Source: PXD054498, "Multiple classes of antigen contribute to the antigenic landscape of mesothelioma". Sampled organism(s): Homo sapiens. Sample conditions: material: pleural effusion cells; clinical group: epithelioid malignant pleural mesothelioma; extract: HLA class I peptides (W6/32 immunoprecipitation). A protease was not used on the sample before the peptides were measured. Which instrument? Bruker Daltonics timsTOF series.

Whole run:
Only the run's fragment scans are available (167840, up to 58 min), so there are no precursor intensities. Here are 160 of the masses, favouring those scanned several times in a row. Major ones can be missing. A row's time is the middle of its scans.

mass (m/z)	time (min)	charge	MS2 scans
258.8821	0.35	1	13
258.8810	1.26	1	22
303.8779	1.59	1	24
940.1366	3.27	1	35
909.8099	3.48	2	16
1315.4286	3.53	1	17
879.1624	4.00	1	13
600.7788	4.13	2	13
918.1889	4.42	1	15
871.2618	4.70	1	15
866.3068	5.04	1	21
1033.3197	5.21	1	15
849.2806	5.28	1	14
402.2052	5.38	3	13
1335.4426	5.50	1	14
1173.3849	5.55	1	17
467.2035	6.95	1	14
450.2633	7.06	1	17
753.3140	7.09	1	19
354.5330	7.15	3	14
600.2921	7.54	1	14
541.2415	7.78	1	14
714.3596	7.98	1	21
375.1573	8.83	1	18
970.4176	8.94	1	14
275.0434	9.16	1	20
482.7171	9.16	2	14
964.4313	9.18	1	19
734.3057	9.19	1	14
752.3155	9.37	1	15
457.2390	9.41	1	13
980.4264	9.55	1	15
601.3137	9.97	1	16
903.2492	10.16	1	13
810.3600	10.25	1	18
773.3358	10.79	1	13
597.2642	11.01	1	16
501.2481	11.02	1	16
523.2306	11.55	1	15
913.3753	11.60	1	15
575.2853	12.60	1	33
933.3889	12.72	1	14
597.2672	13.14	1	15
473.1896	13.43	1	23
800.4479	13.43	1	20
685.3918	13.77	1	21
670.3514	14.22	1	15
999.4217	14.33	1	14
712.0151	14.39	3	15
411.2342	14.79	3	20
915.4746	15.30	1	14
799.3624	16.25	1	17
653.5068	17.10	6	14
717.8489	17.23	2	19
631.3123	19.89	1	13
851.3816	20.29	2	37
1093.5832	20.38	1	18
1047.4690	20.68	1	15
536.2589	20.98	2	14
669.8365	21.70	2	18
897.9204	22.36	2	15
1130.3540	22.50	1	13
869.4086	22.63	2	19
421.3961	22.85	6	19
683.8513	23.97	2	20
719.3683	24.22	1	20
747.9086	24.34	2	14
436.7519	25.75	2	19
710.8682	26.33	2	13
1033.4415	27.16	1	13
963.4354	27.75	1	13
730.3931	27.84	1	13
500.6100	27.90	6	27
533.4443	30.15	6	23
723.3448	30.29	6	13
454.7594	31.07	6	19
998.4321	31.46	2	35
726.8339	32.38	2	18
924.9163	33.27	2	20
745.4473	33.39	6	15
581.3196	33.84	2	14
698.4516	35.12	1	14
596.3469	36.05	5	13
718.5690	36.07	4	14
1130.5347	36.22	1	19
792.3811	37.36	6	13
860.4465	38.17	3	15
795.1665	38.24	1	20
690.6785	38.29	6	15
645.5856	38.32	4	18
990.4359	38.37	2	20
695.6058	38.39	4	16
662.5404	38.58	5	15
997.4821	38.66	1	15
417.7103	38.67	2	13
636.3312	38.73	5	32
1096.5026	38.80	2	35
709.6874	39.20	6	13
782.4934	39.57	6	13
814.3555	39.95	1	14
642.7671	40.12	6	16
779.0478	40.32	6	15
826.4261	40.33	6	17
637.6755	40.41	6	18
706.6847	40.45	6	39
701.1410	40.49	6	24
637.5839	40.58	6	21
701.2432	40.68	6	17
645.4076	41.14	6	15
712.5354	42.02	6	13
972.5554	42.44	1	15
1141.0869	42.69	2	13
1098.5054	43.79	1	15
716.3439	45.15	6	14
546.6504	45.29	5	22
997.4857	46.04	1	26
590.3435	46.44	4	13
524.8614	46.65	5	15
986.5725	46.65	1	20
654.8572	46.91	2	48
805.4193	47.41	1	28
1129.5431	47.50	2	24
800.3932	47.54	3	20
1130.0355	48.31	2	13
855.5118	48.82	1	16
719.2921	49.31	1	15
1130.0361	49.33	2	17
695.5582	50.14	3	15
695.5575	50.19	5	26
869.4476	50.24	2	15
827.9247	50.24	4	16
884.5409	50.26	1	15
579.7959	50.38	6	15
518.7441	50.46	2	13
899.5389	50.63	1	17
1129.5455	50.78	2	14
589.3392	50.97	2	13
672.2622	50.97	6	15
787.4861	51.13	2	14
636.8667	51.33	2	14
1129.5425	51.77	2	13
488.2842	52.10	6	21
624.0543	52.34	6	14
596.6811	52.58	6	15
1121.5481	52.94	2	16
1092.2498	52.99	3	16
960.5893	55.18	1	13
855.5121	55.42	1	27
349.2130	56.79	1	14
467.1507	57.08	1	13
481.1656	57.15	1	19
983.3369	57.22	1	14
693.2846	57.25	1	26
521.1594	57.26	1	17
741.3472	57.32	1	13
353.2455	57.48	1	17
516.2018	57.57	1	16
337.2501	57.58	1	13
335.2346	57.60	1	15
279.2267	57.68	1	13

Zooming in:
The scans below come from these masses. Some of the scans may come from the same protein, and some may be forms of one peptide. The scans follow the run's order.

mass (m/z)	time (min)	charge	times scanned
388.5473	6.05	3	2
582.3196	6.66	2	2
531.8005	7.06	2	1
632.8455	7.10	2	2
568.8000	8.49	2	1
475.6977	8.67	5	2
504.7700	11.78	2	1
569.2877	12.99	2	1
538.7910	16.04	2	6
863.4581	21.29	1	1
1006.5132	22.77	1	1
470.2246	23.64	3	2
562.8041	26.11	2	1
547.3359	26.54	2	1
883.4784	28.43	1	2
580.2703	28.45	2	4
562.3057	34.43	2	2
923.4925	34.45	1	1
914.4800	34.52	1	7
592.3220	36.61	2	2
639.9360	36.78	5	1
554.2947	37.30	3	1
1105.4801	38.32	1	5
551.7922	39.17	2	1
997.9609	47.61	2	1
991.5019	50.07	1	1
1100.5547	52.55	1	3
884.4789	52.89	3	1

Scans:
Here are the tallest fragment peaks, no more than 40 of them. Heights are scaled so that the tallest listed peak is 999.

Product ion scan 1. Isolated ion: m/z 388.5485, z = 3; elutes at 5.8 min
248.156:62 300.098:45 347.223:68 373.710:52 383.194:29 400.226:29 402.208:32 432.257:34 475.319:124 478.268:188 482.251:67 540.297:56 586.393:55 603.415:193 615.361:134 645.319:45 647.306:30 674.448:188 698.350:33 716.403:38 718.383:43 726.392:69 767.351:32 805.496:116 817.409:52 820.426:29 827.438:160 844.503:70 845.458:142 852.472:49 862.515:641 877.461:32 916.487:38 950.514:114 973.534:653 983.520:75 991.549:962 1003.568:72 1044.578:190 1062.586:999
Peaks accounted for:
y2: 248.156
y3: 347.223
y4: 475.319
y5-NH3: 586.393
y5: 603.415
y6: 674.448
y7: 805.496
b8: 817.409
y8-H2O: 844.503
y8-NH3: 845.458
y8: 862.515
b9: 916.487
y9-H2O: 973.534
y9: 991.549
y10-H2O: 1044.578
y10: 1062.586
Best hit: TAEGMAKKVTK
Confidence: 99%
From: Histone H1.10 (H1-10, Q92522)

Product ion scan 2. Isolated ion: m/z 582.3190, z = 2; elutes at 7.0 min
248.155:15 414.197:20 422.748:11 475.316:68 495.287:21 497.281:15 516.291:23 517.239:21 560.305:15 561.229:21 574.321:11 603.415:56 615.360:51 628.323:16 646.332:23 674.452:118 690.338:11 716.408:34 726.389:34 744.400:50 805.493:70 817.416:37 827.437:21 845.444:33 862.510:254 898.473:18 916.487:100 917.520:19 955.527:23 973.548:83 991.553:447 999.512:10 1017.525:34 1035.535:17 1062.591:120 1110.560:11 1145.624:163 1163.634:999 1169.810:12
The same neutral mass as scan 1, at another charge. The peaks in common include scan 1's y2, y4, y5, y6, y7, y8, y9 and y10.
Peaks accounted for:
y2: 248.155
y8-H2O^2: 422.748
y4: 475.316
b6: 561.229
y5: 603.415
y6: 674.452
y7: 805.493
b8: 817.416
y8: 862.510
b9-H2O: 898.473
b9: 916.487
y9-H2O: 973.548
y9: 991.553
b10-H2O: 999.512
b10: 1017.525
y10: 1062.591
precursor: 1163.634
Best hit: TAEGMAKKVTK
Confidence: 99%
From: Histone H1.10 (H1-10, Q92522)

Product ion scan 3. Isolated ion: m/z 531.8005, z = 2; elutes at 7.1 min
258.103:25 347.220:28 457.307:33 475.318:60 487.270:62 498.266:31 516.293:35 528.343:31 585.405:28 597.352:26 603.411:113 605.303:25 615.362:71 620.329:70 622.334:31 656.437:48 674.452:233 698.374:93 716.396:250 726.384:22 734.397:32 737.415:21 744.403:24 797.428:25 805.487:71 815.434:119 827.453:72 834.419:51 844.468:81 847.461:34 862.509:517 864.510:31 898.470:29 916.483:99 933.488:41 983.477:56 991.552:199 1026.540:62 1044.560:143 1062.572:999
Compared with scan 2, this peptide measures about 101.04 Da lighter. Recurring here: scan 2's y4, y5, y6, y7, y8 and y9. Moved by the same mass: scan 2's b9 to 815.434 (b8 here), b10 to 916.483 (b9 here).
Peaks accounted for:
b3: 258.103
y3: 347.220
y4-H2O: 457.307
y4: 475.318
y9-H2O^2: 487.270
y5-H2O: 585.405
y5: 603.411
y6-H2O: 656.437
y6: 674.452
b8-H2O: 797.428
y7: 805.487
b8: 815.434
y8: 862.509
b9-H2O: 898.470
b9: 916.483
y9: 991.552
precursor: 1062.572
Best hit: AEGMAKKVTK
Confidence: 99%
From: Histone H1.10 (H1-10, Q92522)

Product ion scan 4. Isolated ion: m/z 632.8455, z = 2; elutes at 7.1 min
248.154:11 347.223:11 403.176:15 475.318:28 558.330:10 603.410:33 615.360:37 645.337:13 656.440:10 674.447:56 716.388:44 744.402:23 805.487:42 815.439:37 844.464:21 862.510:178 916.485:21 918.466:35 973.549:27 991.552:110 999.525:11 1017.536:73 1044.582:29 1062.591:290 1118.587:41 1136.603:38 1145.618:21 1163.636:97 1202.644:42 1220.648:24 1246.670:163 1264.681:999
Compared with scan 1, this peptide measures about 101.05 Da heavier. The peaks in common include scan 1's y3, y4, y5, y6, y7, y8, y9 and y10. Shifted by that mass: scan 1's b8 to 918.466 (b9 here), b9 to 1017.536 (b10 here).
Peaks accounted for:
y2: 248.154
y3: 347.223
b4: 403.176
y4: 475.318
y5: 603.410
y6-H2O: 656.440
y6: 674.447
y7: 805.487
y8: 862.510
b9: 918.466
y9-H2O: 973.549
y9: 991.552
b10-H2O: 999.525
b10: 1017.536
y10-H2O: 1044.582
y10: 1062.591
b11: 1118.587
y11-H2O: 1145.618
y11: 1163.636
precursor: 1264.681
Best hit: TTAEGMAKKVTK
Confidence: 99%
From: Histone H1.10 (H1-10, Q92522)

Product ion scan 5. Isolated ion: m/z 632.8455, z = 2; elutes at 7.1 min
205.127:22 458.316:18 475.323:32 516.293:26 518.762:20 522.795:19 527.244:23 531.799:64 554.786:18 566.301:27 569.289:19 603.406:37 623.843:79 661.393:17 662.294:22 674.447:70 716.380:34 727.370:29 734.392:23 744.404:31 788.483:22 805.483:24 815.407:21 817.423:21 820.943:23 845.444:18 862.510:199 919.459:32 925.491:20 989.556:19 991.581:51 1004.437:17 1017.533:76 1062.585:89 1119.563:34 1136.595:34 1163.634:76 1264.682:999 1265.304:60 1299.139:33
The same precursor as scan 4 and at about the same time. The peaks in common include that scan's b10, y4, y5, y6, y7, y8, y10 and y11.
Peaks accounted for:
y4: 475.323
y10-H2O^2: 522.795
y10^2: 531.799
y5: 603.406
precursor-H2O^2: 623.843
y6: 674.447
y7-NH3: 788.483
y7: 805.483
y8: 862.510
b10: 1017.533
y10: 1062.585
y11: 1163.634
precursor: 1264.682
Best hit: TTAEGMAKKVTK
Confidence: 99%
From: Histone H1.10 (H1-10, Q92522)

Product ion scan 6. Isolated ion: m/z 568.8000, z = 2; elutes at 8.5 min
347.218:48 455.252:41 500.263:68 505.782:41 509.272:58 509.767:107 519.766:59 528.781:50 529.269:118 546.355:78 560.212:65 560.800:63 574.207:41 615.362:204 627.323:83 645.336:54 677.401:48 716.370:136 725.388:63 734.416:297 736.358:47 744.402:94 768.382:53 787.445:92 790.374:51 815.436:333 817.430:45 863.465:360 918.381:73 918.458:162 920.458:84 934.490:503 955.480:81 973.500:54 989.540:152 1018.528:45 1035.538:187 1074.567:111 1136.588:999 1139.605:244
Relative to scan 4, this peptide measures about 128.09 Da lighter. Recurring here: scan 4's b9. Shifted by that mass: that scan's y4 to 347.218 (y3 here), y6 to 546.355 (y5 here), y7 to 677.401 (y6 here), y8 to 734.416 (y7 here), y9 to 863.465 (y8 here).
Peaks accounted for:
y3: 347.218
b10-H2O^2: 500.263
b10^2: 509.272
y10-NH3^2: 509.767
y5: 546.355
y6: 677.401
y7: 734.416
b8: 790.374
y8: 863.465
b9: 918.458
y9: 934.490
y10-NH3: 1018.528
y10: 1035.538
precursor: 1136.588
Best hit: TTAEGMAKKVT
Confidence: 99%
From: Histone H1.10 (H1-10, Q92522)

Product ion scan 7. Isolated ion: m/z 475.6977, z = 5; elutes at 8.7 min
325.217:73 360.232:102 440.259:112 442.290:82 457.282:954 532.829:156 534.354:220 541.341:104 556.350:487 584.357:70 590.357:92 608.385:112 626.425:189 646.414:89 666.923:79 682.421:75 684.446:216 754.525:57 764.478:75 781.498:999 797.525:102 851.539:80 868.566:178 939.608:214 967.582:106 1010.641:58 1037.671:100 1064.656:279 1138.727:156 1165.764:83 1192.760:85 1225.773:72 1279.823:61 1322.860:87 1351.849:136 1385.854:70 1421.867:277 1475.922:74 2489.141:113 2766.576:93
Peaks accounted for:
VPK internal: 325.217
y3: 360.232
y4-NH3: 440.259
y4: 457.282
y10^2: 532.829
y5: 556.350
y6: 684.446
y7-NH3: 764.478
y7: 781.498
y9: 967.582
y10: 1064.656
y11: 1192.760
Best hit: TAAAGGKKVKKAAKPSVPKVPKGR
Confidence: 90%
From: Histone H1.10 (H1-10, Q92522)

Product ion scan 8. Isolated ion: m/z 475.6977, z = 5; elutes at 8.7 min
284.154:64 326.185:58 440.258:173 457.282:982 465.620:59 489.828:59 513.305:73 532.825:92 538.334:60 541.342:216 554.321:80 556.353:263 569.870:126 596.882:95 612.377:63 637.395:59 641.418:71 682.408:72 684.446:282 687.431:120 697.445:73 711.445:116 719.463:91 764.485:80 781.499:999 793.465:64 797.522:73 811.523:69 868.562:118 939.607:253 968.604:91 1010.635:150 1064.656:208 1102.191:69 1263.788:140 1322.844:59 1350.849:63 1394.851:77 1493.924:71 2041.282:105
Same precursor as scan 7 and at about the same time. Shared peaks include that scan's y4, y5, y6, y7, y10 and y10^2.
Peaks accounted for:
PSV internal: 284.154
y4-NH3: 440.258
y4: 457.282
y10^2: 532.825
y5: 556.353
y11^2: 596.882
y6: 684.446
y20^3: 687.431
y7-NH3: 764.485
y7: 781.499
y10: 1064.656
y12: 1263.788
Best hit: TAAAGGKKVKKAAKPSVPKVPKGR
Confidence: 90%
From: Histone H1.10 (H1-10, Q92522)

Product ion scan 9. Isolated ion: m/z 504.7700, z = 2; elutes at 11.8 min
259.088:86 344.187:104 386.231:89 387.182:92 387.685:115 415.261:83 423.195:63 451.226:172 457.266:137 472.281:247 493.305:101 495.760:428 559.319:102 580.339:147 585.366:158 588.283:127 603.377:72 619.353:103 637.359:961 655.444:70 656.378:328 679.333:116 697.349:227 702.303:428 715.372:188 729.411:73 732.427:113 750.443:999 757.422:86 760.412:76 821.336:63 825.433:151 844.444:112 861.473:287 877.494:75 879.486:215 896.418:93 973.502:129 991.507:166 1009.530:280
Peaks accounted for:
b2: 259.088
GSKA internal: 344.187
LGSK internal: 386.231
ELGS internal: 387.182
SKAK internal: 415.261
y4: 493.305
precursor-H2O^2: 495.760
y5: 580.339
y6-H2O: 619.353
y6: 637.359
b7-H2O: 697.349
y7-H2O: 732.427
y7: 750.443
b8-H2O: 825.433
y8-H2O: 861.473
y8: 879.486
Best hit: EELGSKAKF
Confidence: 99%
From: Alpha-enolase (ENO1, P06733)

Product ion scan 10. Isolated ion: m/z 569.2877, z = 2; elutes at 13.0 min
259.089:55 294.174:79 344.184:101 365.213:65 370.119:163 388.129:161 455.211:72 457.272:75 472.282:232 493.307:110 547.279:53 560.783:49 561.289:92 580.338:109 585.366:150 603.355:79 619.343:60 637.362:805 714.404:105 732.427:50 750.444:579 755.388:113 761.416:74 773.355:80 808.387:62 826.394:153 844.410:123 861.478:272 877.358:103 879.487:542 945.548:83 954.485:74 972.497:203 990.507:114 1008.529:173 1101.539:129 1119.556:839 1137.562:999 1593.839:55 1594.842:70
Relative to scan 9, this peptide measures about 129.04 Da heavier. Shared peaks include scan 9's b2, y4, y5, y6, y7 and y8.
Peaks accounted for:
b2: 259.089
y2: 294.174
GSKA internal: 344.184
y3: 365.213
b3-H2O: 370.119
b3: 388.129
y4: 493.307
precursor-NH3^2: 560.783
y5: 580.338
y6-H2O: 619.343
y6: 637.362
y7-H2O: 732.427
y7: 750.444
b7: 773.355
b8-H2O: 826.394
b8: 844.410
y8-H2O: 861.478
y8: 879.487
b9-H2O: 954.485
b9: 972.497
y9-H2O: 990.507
y9: 1008.529
precursor: 1137.562
Best hit: EEELGSKAKF
Confidence: 99%
From: Alpha-enolase (ENO1, P06733)

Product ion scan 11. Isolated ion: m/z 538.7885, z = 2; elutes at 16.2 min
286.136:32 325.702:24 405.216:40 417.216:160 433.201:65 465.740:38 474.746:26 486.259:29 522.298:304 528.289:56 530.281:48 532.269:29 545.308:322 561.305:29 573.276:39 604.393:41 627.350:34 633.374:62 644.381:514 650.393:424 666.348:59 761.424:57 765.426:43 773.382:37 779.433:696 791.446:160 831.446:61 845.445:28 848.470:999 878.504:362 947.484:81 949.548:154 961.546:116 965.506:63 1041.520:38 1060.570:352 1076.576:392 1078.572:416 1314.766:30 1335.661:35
Peaks accounted for:
b3: 286.136
y4: 417.216
b4: 433.201
y5-NH3: 528.289
precursor-NH3^2: 530.281
b5: 532.269
y5: 545.308
y6-NH3: 627.350
y6: 644.381
y7: 791.446
y8-NH3: 831.446
b8: 845.445
y8: 848.470
y9: 961.546
precursor: 1076.576
Best hit: DIGFVKNAGR
Confidence: 65%
Lower-ranked matches: DLGFVKNAGR (35%)
From: LIM and senescent cell antigen-like-containing domain protein 1 (LIMS1, P48059) (or a close relative)

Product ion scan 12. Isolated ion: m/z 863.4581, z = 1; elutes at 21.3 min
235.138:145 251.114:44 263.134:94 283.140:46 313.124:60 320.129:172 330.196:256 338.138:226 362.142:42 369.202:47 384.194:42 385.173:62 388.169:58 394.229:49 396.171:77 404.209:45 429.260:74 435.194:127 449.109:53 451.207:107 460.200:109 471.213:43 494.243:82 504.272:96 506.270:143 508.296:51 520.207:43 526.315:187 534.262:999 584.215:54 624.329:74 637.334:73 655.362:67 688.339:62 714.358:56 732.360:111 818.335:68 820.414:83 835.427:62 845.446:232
Peaks accounted for:
y3: 330.196
b3: 338.138
y4: 429.260
b4: 435.194
a5: 506.270
y5-H2O: 508.296
y5: 526.315
b5: 534.262
y6-H2O: 637.334
y6: 655.362
b7-H2O: 714.358
b7: 732.360
precursor-H2O: 845.446
Best hit: HAEPVPTL
Confidence: 99%
From: Sialoadhesin (SIGLEC1, Q9BZZ2)

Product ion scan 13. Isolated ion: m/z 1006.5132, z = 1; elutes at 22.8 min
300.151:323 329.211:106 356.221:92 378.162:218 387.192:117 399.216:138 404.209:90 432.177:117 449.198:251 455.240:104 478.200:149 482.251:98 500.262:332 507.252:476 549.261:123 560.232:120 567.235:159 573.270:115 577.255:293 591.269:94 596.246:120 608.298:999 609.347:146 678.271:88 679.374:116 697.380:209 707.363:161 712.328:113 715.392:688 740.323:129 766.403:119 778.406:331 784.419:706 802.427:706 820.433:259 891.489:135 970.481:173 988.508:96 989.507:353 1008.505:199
Peaks accounted for:
b3: 300.151
VTK internal: 329.211
b4: 399.216
TKSS internal: 404.209
b5-H2O: 482.251
b5: 500.262
y4: 507.252
y5-NH3: 591.269
y5: 608.298
b7-H2O: 697.380
y6: 707.363
b7: 715.392
y7: 778.406
b8-H2O: 784.419
b8: 802.427
y8: 891.489
precursor-H2O: 988.508
precursor-NH3: 989.507
Best hit: DIAVTKSSW
Confidence: 99%
From: Ubiquitin carboxyl-terminal hydrolase 25 (USP25, Q9UHP3)

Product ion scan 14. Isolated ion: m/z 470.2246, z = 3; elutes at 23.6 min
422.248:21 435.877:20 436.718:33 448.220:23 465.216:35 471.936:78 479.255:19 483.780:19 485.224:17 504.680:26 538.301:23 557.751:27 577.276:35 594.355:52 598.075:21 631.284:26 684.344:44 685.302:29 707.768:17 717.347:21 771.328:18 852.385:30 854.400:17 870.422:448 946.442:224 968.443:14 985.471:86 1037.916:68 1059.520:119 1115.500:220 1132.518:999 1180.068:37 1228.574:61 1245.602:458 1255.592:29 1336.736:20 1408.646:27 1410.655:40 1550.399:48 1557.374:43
Peaks accounted for:
y3: 448.220
y8-H2O^2: 557.751
y4: 577.276
y6-H2O: 852.385
y6: 870.422
y7-NH3: 968.443
y7: 985.471
y8-NH3: 1115.500
y8: 1132.518
y9-NH3: 1228.574
y9: 1245.602
precursor: 1408.646
Best hit: YIFDHRESRW
Confidence: 95%
From: Ubiquitin carboxyl-terminal hydrolase 25 (USP25, Q9UHP3)

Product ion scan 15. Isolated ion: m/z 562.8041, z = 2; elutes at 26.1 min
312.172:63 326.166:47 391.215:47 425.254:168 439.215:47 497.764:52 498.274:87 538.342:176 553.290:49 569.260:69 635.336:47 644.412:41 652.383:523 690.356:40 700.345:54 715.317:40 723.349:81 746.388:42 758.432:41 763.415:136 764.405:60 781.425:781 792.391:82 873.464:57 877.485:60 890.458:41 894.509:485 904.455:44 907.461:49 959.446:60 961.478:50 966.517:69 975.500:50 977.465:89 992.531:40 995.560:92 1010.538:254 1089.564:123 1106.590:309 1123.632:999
Peaks accounted for:
y2: 312.172
b3-H2O: 326.166
y6^2: 391.215
y3: 425.254
y8^2: 498.274
y4: 538.342
y5: 652.383
b6: 700.345
y6-H2O: 763.415
y6-NH3: 764.405
y6: 781.425
y7-NH3: 877.485
y7: 894.509
y8: 995.560
Best hit: ETIENLLHR
Confidence: 99%
From: Zinc finger and BTB domain-containing protein 40 (ZBTB40, Q9NUA8)

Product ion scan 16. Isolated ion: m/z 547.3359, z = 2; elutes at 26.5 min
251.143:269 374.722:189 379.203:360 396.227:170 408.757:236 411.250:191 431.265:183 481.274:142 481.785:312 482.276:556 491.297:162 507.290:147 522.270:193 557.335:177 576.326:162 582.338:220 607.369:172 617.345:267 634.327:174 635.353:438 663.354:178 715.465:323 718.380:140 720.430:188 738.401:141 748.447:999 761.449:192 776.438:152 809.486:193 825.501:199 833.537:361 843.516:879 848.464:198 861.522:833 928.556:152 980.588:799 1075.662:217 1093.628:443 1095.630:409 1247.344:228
Peaks accounted for:
b2: 251.143
b6^2: 374.722
b3: 379.203
b7^2: 431.265
b8^2: 481.785
y8-NH3^2: 482.276
b4: 507.290
HQKQ internal: 522.270
b5-H2O: 617.345
b5: 635.353
y6: 715.465
b6: 748.447
y7-H2O: 825.501
y7: 843.516
b7: 861.522
y8: 980.588
Best hit: LHQKQLLTL
Confidence: 99%
From: Progesterone-induced-blocking factor 1 (PIBF1, Q8WXW3)

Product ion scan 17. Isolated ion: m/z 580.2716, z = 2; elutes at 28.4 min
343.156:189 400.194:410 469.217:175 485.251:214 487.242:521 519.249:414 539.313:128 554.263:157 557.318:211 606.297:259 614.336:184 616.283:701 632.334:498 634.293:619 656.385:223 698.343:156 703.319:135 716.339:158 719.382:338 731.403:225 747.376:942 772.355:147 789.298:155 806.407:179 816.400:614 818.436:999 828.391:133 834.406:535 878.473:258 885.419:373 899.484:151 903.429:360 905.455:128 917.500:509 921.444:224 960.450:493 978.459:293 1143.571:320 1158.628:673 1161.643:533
Peaks accounted for:
b3: 400.194
b4-H2O: 469.217
HSFL internal: 485.251
a5: 606.297
b5-H2O: 616.283
b5: 634.293
a6: 719.382
b6: 747.376
a7: 806.407
b7-H2O: 816.400
b7: 834.406
b8-H2O: 903.429
b8: 921.444
b9-H2O: 960.450
b9: 978.459
Best hit: YVHSFLSSGY
Confidence: 99%
From: Ankyrin repeat and SAM domain-containing protein 1A (ANKS1A, Q92625)
Likely co-fragmented peptide: NEVSVIKEGW (2+, m/z 580.80): b3 343.156, y4 519.249, y5 632.334, y6 731.403, y7 818.436, b8 899.484, y8 917.500

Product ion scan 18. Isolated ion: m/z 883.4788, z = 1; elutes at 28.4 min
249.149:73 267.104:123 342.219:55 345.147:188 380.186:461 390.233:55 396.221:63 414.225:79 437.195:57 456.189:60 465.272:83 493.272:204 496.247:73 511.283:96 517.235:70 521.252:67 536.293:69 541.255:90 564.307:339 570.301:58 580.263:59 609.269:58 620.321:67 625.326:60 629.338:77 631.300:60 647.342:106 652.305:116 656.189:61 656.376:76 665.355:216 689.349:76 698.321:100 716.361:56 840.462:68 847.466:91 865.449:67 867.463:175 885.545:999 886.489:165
Peaks accounted for:
b2: 267.104
b3: 380.186
a4: 465.272
b4: 493.272
b5: 564.307
b6-H2O: 647.342
b6: 665.355
Best hit: EHLLATSL
Confidence: 98%
From: Sialoadhesin (SIGLEC1, Q9BZZ2)

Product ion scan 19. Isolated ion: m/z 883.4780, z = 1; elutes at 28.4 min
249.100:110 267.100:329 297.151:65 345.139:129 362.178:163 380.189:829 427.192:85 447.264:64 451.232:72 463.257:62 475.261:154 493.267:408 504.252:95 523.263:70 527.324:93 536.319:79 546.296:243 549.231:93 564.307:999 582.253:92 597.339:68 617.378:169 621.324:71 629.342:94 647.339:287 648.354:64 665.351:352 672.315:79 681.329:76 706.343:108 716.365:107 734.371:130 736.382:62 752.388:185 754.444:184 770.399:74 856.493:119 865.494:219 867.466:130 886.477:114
Same precursor as scan 18 and at about the same time. The peaks in common include that scan's b2, b3, b4, b5 and b6.
Peaks accounted for:
b2: 267.100
b3: 380.189
b4-H2O: 475.261
b4: 493.267
a5: 536.319
b5-H2O: 546.296
b5: 564.307
y6: 617.378
b6-H2O: 647.339
b6: 665.351
b7-H2O: 734.371
b7: 752.388
y7: 754.444
Best hit: EHLLATSL
Confidence: 99%
From: Sialoadhesin (SIGLEC1, Q9BZZ2)

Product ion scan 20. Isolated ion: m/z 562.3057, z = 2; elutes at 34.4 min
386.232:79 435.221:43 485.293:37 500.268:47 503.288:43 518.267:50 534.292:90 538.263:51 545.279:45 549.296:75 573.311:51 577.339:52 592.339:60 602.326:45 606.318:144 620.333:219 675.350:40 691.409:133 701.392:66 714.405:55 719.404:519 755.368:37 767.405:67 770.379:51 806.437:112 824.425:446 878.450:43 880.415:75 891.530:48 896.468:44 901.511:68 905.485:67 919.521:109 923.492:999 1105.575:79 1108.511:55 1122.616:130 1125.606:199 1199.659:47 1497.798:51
Peaks accounted for:
VGKT internal: 386.232
TYGL internal: 435.221
y4: 538.263
y6: 767.405
b8: 806.437
y7: 824.425
a9: 891.530
b9-H2O: 901.511
y8-H2O: 905.485
b9: 919.521
y8: 923.492
Best hit: TVVGKTYGLW
Confidence: 99%
From: Serine-threonine kinase receptor-associated protein (STRAP, Q9Y3F4)

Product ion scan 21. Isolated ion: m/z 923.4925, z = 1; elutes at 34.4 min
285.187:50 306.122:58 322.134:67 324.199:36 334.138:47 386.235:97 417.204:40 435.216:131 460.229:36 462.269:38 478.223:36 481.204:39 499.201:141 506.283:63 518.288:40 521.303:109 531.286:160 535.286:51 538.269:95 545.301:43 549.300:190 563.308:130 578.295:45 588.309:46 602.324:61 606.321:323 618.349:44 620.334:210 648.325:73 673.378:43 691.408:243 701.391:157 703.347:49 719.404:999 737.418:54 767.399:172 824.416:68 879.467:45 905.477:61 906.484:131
Relative to scan 20, the neutral mass is about 200.11 Da lighter. Recurring here: scan 20's y4, y6 and y7. Moved by the same mass: that scan's b8 to 606.321 (b6 here), b9 to 719.404 (b7 here).
Peaks accounted for:
b3: 285.187
TYG internal: 322.134
b4: 386.235
TYGL internal: 435.216
a5: 521.303
b5-H2O: 531.286
y4: 538.269
b5: 549.300
b6-H2O: 588.309
b6: 606.321
a7: 691.408
b7-H2O: 701.391
b7: 719.404
y6: 767.399
y7: 824.416
precursor-H2O: 905.477
precursor-NH3: 906.484
Best hit: VGKTYGLW
Confidence: 99%
From: Serine-threonine kinase receptor-associated protein (STRAP, Q9Y3F4)

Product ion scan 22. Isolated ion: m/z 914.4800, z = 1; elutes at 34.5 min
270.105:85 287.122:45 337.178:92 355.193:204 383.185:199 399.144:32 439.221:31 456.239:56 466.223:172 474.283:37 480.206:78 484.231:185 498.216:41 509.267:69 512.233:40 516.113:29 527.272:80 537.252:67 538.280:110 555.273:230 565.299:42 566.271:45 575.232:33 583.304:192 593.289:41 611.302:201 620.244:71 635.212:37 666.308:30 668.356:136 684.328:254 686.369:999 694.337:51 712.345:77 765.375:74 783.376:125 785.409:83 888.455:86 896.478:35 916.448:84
Peaks accounted for:
PDG internal: 270.105
PDGI internal: 383.185
y5: 474.283
b5-H2O: 480.206
PDGIT internal: 484.231
b5: 498.216
PDGITA internal: 555.273
a6: 583.304
b6-H2O: 593.289
b6: 611.302
y7-H2O: 668.356
y7: 686.369
b7-H2O: 694.337
b7: 712.345
b8-H2O: 765.375
b8: 783.376
y8: 785.409
precursor-H2O: 896.478
Best hit: EVPDGITAI
Confidence: 99%
From: Sialoadhesin (SIGLEC1, Q9BZZ2)

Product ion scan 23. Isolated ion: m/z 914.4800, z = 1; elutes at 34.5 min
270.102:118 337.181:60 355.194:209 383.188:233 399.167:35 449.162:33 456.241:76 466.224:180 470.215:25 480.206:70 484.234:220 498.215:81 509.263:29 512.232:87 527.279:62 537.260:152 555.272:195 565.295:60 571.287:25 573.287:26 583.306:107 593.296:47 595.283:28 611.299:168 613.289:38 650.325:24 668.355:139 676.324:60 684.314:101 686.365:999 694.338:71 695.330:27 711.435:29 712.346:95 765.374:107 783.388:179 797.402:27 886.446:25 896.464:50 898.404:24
Same precursor as scan 22 and at about the same time. Shared peaks include scan 22's b5, b6, b7, b8 and y7.
Peaks accounted for:
PDG internal: 270.102
PDGI internal: 383.188
a5: 470.215
b5-H2O: 480.206
PDGIT internal: 484.234
b5: 498.215
PDGITA internal: 555.272
a6: 583.306
b6: 611.299
y7-H2O: 668.355
y7: 686.365
b7-H2O: 694.338
b7-H2O+i: 695.330
b7: 712.346
b8-H2O: 765.374
b8: 783.388
precursor-H2O: 896.464
Best hit: EVPDGITAI
Confidence: 99%
From: Sialoadhesin (SIGLEC1, Q9BZZ2)

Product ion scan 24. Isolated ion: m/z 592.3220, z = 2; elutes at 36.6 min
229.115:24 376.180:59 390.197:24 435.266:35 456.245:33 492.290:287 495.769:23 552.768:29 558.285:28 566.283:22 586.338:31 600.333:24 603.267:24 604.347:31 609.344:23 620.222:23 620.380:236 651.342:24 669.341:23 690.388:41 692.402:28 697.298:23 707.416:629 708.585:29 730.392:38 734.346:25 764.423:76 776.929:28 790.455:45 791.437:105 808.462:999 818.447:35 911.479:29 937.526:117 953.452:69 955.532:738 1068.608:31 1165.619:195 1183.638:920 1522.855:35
Peaks accounted for:
b2: 229.115
b3: 376.180
y3: 435.266
y4: 492.290
y5: 620.380
y6-NH3: 690.388
y6: 707.416
y7-H2O: 790.455
y7-NH3: 791.437
y7: 808.462
y8-H2O: 937.526
y8: 955.532
y9: 1068.608
precursor: 1183.638
Best hit: DLFTSKGLFR
Confidence: 99%
From: Alpha-enolase (ENO1, P06733)

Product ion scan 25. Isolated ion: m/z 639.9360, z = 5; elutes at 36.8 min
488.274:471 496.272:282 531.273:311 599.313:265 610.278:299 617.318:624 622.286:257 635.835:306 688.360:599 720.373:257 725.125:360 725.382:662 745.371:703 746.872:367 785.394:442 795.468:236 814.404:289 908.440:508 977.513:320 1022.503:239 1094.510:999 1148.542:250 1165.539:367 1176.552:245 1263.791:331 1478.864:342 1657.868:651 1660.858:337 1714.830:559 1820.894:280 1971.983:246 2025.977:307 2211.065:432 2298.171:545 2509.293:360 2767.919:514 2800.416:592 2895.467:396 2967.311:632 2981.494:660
Peaks accounted for: no assignments
Best hit: none found

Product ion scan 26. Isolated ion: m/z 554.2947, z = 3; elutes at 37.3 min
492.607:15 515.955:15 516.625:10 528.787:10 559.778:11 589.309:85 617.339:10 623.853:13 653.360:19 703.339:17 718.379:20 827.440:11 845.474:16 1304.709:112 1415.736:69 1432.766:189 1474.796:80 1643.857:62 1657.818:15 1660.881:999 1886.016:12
Peaks accounted for:
y12^3: 515.955
y4: 589.309
y5: 703.339
b7-H2O: 827.440
b7: 845.474
y10: 1304.709
y11-NH3: 1415.736
y11: 1432.766
precursor: 1660.881
Best hit: DIQKRFGLNIDRW
Confidence: 90%
From: NADH dehydrogenase [ubiquinone] iron-sulfur protein 5 (NDUFS5, O43920)

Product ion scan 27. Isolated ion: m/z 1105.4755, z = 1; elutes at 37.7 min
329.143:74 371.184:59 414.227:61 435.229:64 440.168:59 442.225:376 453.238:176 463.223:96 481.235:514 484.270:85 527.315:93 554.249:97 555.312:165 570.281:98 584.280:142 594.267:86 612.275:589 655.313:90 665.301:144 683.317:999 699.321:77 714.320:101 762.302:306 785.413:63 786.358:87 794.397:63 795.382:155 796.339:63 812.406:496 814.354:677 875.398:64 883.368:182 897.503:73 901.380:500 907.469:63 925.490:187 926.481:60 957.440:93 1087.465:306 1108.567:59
Peaks accounted for:
a4: 453.238
b4-H2O: 463.223
b4: 481.235
a5: 584.280
b5-H2O: 594.267
b5: 612.275
a6: 655.313
b6-H2O: 665.301
b6: 683.317
y6: 762.302
a7: 786.358
b7-H2O: 796.339
b7: 814.354
y7: 875.398
b8-H2O: 883.368
b8: 901.380
precursor-H2O: 1087.465
Best hit: ETLHMAMSW
Confidence: 99%
From: Sialoadhesin (SIGLEC1, Q9BZZ2)

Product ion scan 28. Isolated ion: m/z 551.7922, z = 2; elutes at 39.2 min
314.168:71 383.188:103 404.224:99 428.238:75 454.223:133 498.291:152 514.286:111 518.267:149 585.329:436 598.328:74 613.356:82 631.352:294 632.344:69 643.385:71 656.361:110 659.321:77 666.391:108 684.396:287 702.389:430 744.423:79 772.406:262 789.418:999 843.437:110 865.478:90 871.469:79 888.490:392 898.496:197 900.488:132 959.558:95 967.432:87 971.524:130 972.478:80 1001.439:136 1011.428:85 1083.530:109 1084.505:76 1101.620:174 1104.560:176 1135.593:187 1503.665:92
Peaks accounted for:
b3: 314.168
b4-H2O: 383.188
y3: 404.224
b5-H2O: 454.223
y4: 518.267
b6: 585.329
y5: 631.352
y6: 702.389
y7-NH3: 772.406
y7: 789.418
y8-NH3: 871.469
y8: 888.490
b9: 898.496
Best hit: DVVSALNKAW
Confidence: 99%
From: LIM and senescent cell antigen-like-containing domain protein 1 (LIMS1, P48059) (or a close relative)

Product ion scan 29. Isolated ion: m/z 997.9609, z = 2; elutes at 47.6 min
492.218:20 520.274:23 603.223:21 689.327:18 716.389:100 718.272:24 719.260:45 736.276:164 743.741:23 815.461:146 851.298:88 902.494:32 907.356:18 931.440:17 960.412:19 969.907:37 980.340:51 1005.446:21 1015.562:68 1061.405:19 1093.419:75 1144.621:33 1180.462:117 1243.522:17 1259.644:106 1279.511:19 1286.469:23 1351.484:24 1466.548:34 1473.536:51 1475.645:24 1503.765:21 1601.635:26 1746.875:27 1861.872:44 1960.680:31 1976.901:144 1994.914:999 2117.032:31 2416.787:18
Peaks accounted for:
b4: 520.274
b6: 716.389
y6-H2O: 718.272
y6: 736.276
b7: 815.461
y7: 851.298
b8: 902.494
b16^2: 931.440
y8: 980.340
b9: 1015.562
y9: 1093.419
b10: 1144.621
y10: 1180.462
b11: 1259.644
y11: 1279.511
y13: 1475.645
b13: 1503.765
b16: 1861.872
precursor: 1994.914
Best hit: IKDYPVVSIEDPFDQDD
Confidence: 99%
From: Alpha-enolase (ENO1, P06733)

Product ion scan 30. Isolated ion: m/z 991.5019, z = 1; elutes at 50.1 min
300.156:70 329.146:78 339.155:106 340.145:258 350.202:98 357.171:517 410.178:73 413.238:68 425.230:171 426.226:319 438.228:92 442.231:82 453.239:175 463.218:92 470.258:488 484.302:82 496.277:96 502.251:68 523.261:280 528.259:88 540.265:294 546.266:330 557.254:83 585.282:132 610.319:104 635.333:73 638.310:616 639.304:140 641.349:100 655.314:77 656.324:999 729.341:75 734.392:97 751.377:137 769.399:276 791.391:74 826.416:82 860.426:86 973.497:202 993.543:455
Peaks accounted for:
LAD internal: 300.156
b3: 357.171
EVLA internal: 413.238
b4-NH3: 453.239
b4: 470.258
y6: 635.333
b6-H2O: 638.310
b6-NH3: 639.304
b6: 656.324
y7: 734.392
b7-H2O: 751.377
b7: 769.399
b8: 826.416
precursor-H2O: 973.497
Best hit: QEVLADIGF
Confidence: 99%
From: LIM and senescent cell antigen-like-containing domain protein 1 (LIMS1, P48059)

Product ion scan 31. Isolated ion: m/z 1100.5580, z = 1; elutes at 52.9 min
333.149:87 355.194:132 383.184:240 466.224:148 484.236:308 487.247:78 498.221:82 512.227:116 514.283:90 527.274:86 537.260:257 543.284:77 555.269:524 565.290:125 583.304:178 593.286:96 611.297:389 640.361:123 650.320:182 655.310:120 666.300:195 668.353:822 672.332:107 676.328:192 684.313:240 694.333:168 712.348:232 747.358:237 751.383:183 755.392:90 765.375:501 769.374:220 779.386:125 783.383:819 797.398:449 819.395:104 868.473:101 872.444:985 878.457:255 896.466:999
Against scan 22, this peptide measures about 186.08 Da heavier. The peaks in common include scan 22's b5, b6, b7 and b8. Moved by the same mass: that scan's y7 to 872.444 (y8 here).
Peaks accounted for:
PDGI internal: 383.184
PDGIT internal: 484.236
b5: 498.221
PDGITA internal: 555.269
a6: 583.304
b6-H2O: 593.286
b6: 611.297
b7-H2O: 694.333
b7: 712.348
a8: 755.392
b8-H2O: 765.375
b8: 783.383
a9: 868.473
y8: 872.444
b9-H2O: 878.457
b9: 896.466
Best hit: EVPDGITAIW
Confidence: 99%
From: Sialoadhesin (SIGLEC1, Q9BZZ2)

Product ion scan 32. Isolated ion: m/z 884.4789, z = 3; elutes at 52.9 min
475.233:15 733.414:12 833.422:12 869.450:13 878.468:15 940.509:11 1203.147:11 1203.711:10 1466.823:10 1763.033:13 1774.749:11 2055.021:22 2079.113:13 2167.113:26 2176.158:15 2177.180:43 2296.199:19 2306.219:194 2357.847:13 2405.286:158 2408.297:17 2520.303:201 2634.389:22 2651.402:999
Peaks accounted for:
b12^2: 733.414
precursor-H2O^3: 878.468
b16^2: 940.509
b21^2: 1203.147
b10: 1203.711
y18: 2055.021
b19: 2177.180
y20: 2296.199
b20: 2306.219
b21: 2405.286
b22: 2520.303
precursor: 2651.402
Best hit: [+42.0106]-SILKIHAREIFDSRGNPTVEVDL
Confidence: 90%
From: Alpha-enolase (ENO1, P06733)

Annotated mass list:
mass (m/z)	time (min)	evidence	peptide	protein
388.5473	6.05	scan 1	TAEGMAKKVTK	H1-10
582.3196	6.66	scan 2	TAEGMAKKVTK	H1-10
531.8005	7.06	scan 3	AEGMAKKVTK	H1-10
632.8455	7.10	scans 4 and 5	TTAEGMAKKVTK	H1-10
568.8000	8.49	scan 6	TTAEGMAKKVT	H1-10
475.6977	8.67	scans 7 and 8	TAAAGGKKVKKAAKPSVPKVPKGR	H1-10
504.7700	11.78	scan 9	EELGSKAKF	ENO1
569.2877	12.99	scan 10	EEELGSKAKF	ENO1
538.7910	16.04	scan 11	DIGFVKNAGR (I or L uncertain)	LIMS1 (or a close relative)
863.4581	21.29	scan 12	HAEPVPTL	SIGLEC1
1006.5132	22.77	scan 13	DIAVTKSSW	USP25
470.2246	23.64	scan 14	YIFDHRESRW	USP25
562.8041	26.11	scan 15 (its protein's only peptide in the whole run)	ETIENLLHR	ZBTB40 (rests on one peptide)
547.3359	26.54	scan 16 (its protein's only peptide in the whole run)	LHQKQLLTL	PIBF1 (rests on one peptide)
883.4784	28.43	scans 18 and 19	EHLLATSL	SIGLEC1
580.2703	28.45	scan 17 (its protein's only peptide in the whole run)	YVHSFLSSGY	ANKS1A (rests on one peptide)
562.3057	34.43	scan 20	TVVGKTYGLW	STRAP
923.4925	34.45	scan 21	VGKTYGLW	STRAP
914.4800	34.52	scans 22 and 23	EVPDGITAI	SIGLEC1
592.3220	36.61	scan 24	DLFTSKGLFR	ENO1
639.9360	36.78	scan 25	unassigned	-
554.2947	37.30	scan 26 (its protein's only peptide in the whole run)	DIQKRFGLNIDRW	NDUFS5 (rests on one peptide)
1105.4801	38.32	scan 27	ETLHMAMSW	SIGLEC1
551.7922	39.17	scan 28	DVVSALNKAW	LIMS1 (or a close relative)
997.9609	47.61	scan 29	IKDYPVVSIEDPFDQDD	ENO1
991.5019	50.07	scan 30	QEVLADIGF	LIMS1
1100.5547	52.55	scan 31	EVPDGITAIW	SIGLEC1
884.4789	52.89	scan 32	[+42.0106]-SILKIHAREIFDSRGNPTVEVDL	ENO1

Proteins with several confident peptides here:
- Scans 1, 2, 3, 4, 5, 6, 7 and 8: 5 peptides of Histone H1.10 (H1-10, Q92522). These scans cover residues 12-23 and 189-212 of its 213 residues.
- Scans 9, 10, 24, 29 and 32: 5 peptides of Alpha-enolase (ENO1, P06733). These scans cover residues 2-32, 284-300 and 414-423 of its 434 residues.
- Scans 11, 28 and 30: 3 peptides of LIM and senescent cell antigen-like-containing domain protein 1 (LIMS1, P48059). These scans cover residues 101-115 and 262-271 of its 325 residues. 2 of the peptides could also come from a close relative.
- Scans 12, 18, 19, 22, 23, 27 and 31: 5 peptides of Sialoadhesin (SIGLEC1, Q9BZZ2). These scans cover residues 50-59, 200-208, 833-840 and 1489-1496 of its 1709 residues.
- Scans 13 and 14: 2 peptides of Ubiquitin carboxyl-terminal hydrolase 25 (USP25, Q9UHP3). These scans cover residues 611-620 and 625-633 of its 1055 residues.
- Scans 20 and 21: 2 peptides of Serine-threonine kinase receptor-associated protein (STRAP, Q9Y3F4). These scans cover residues 294-303 of its 350 residues.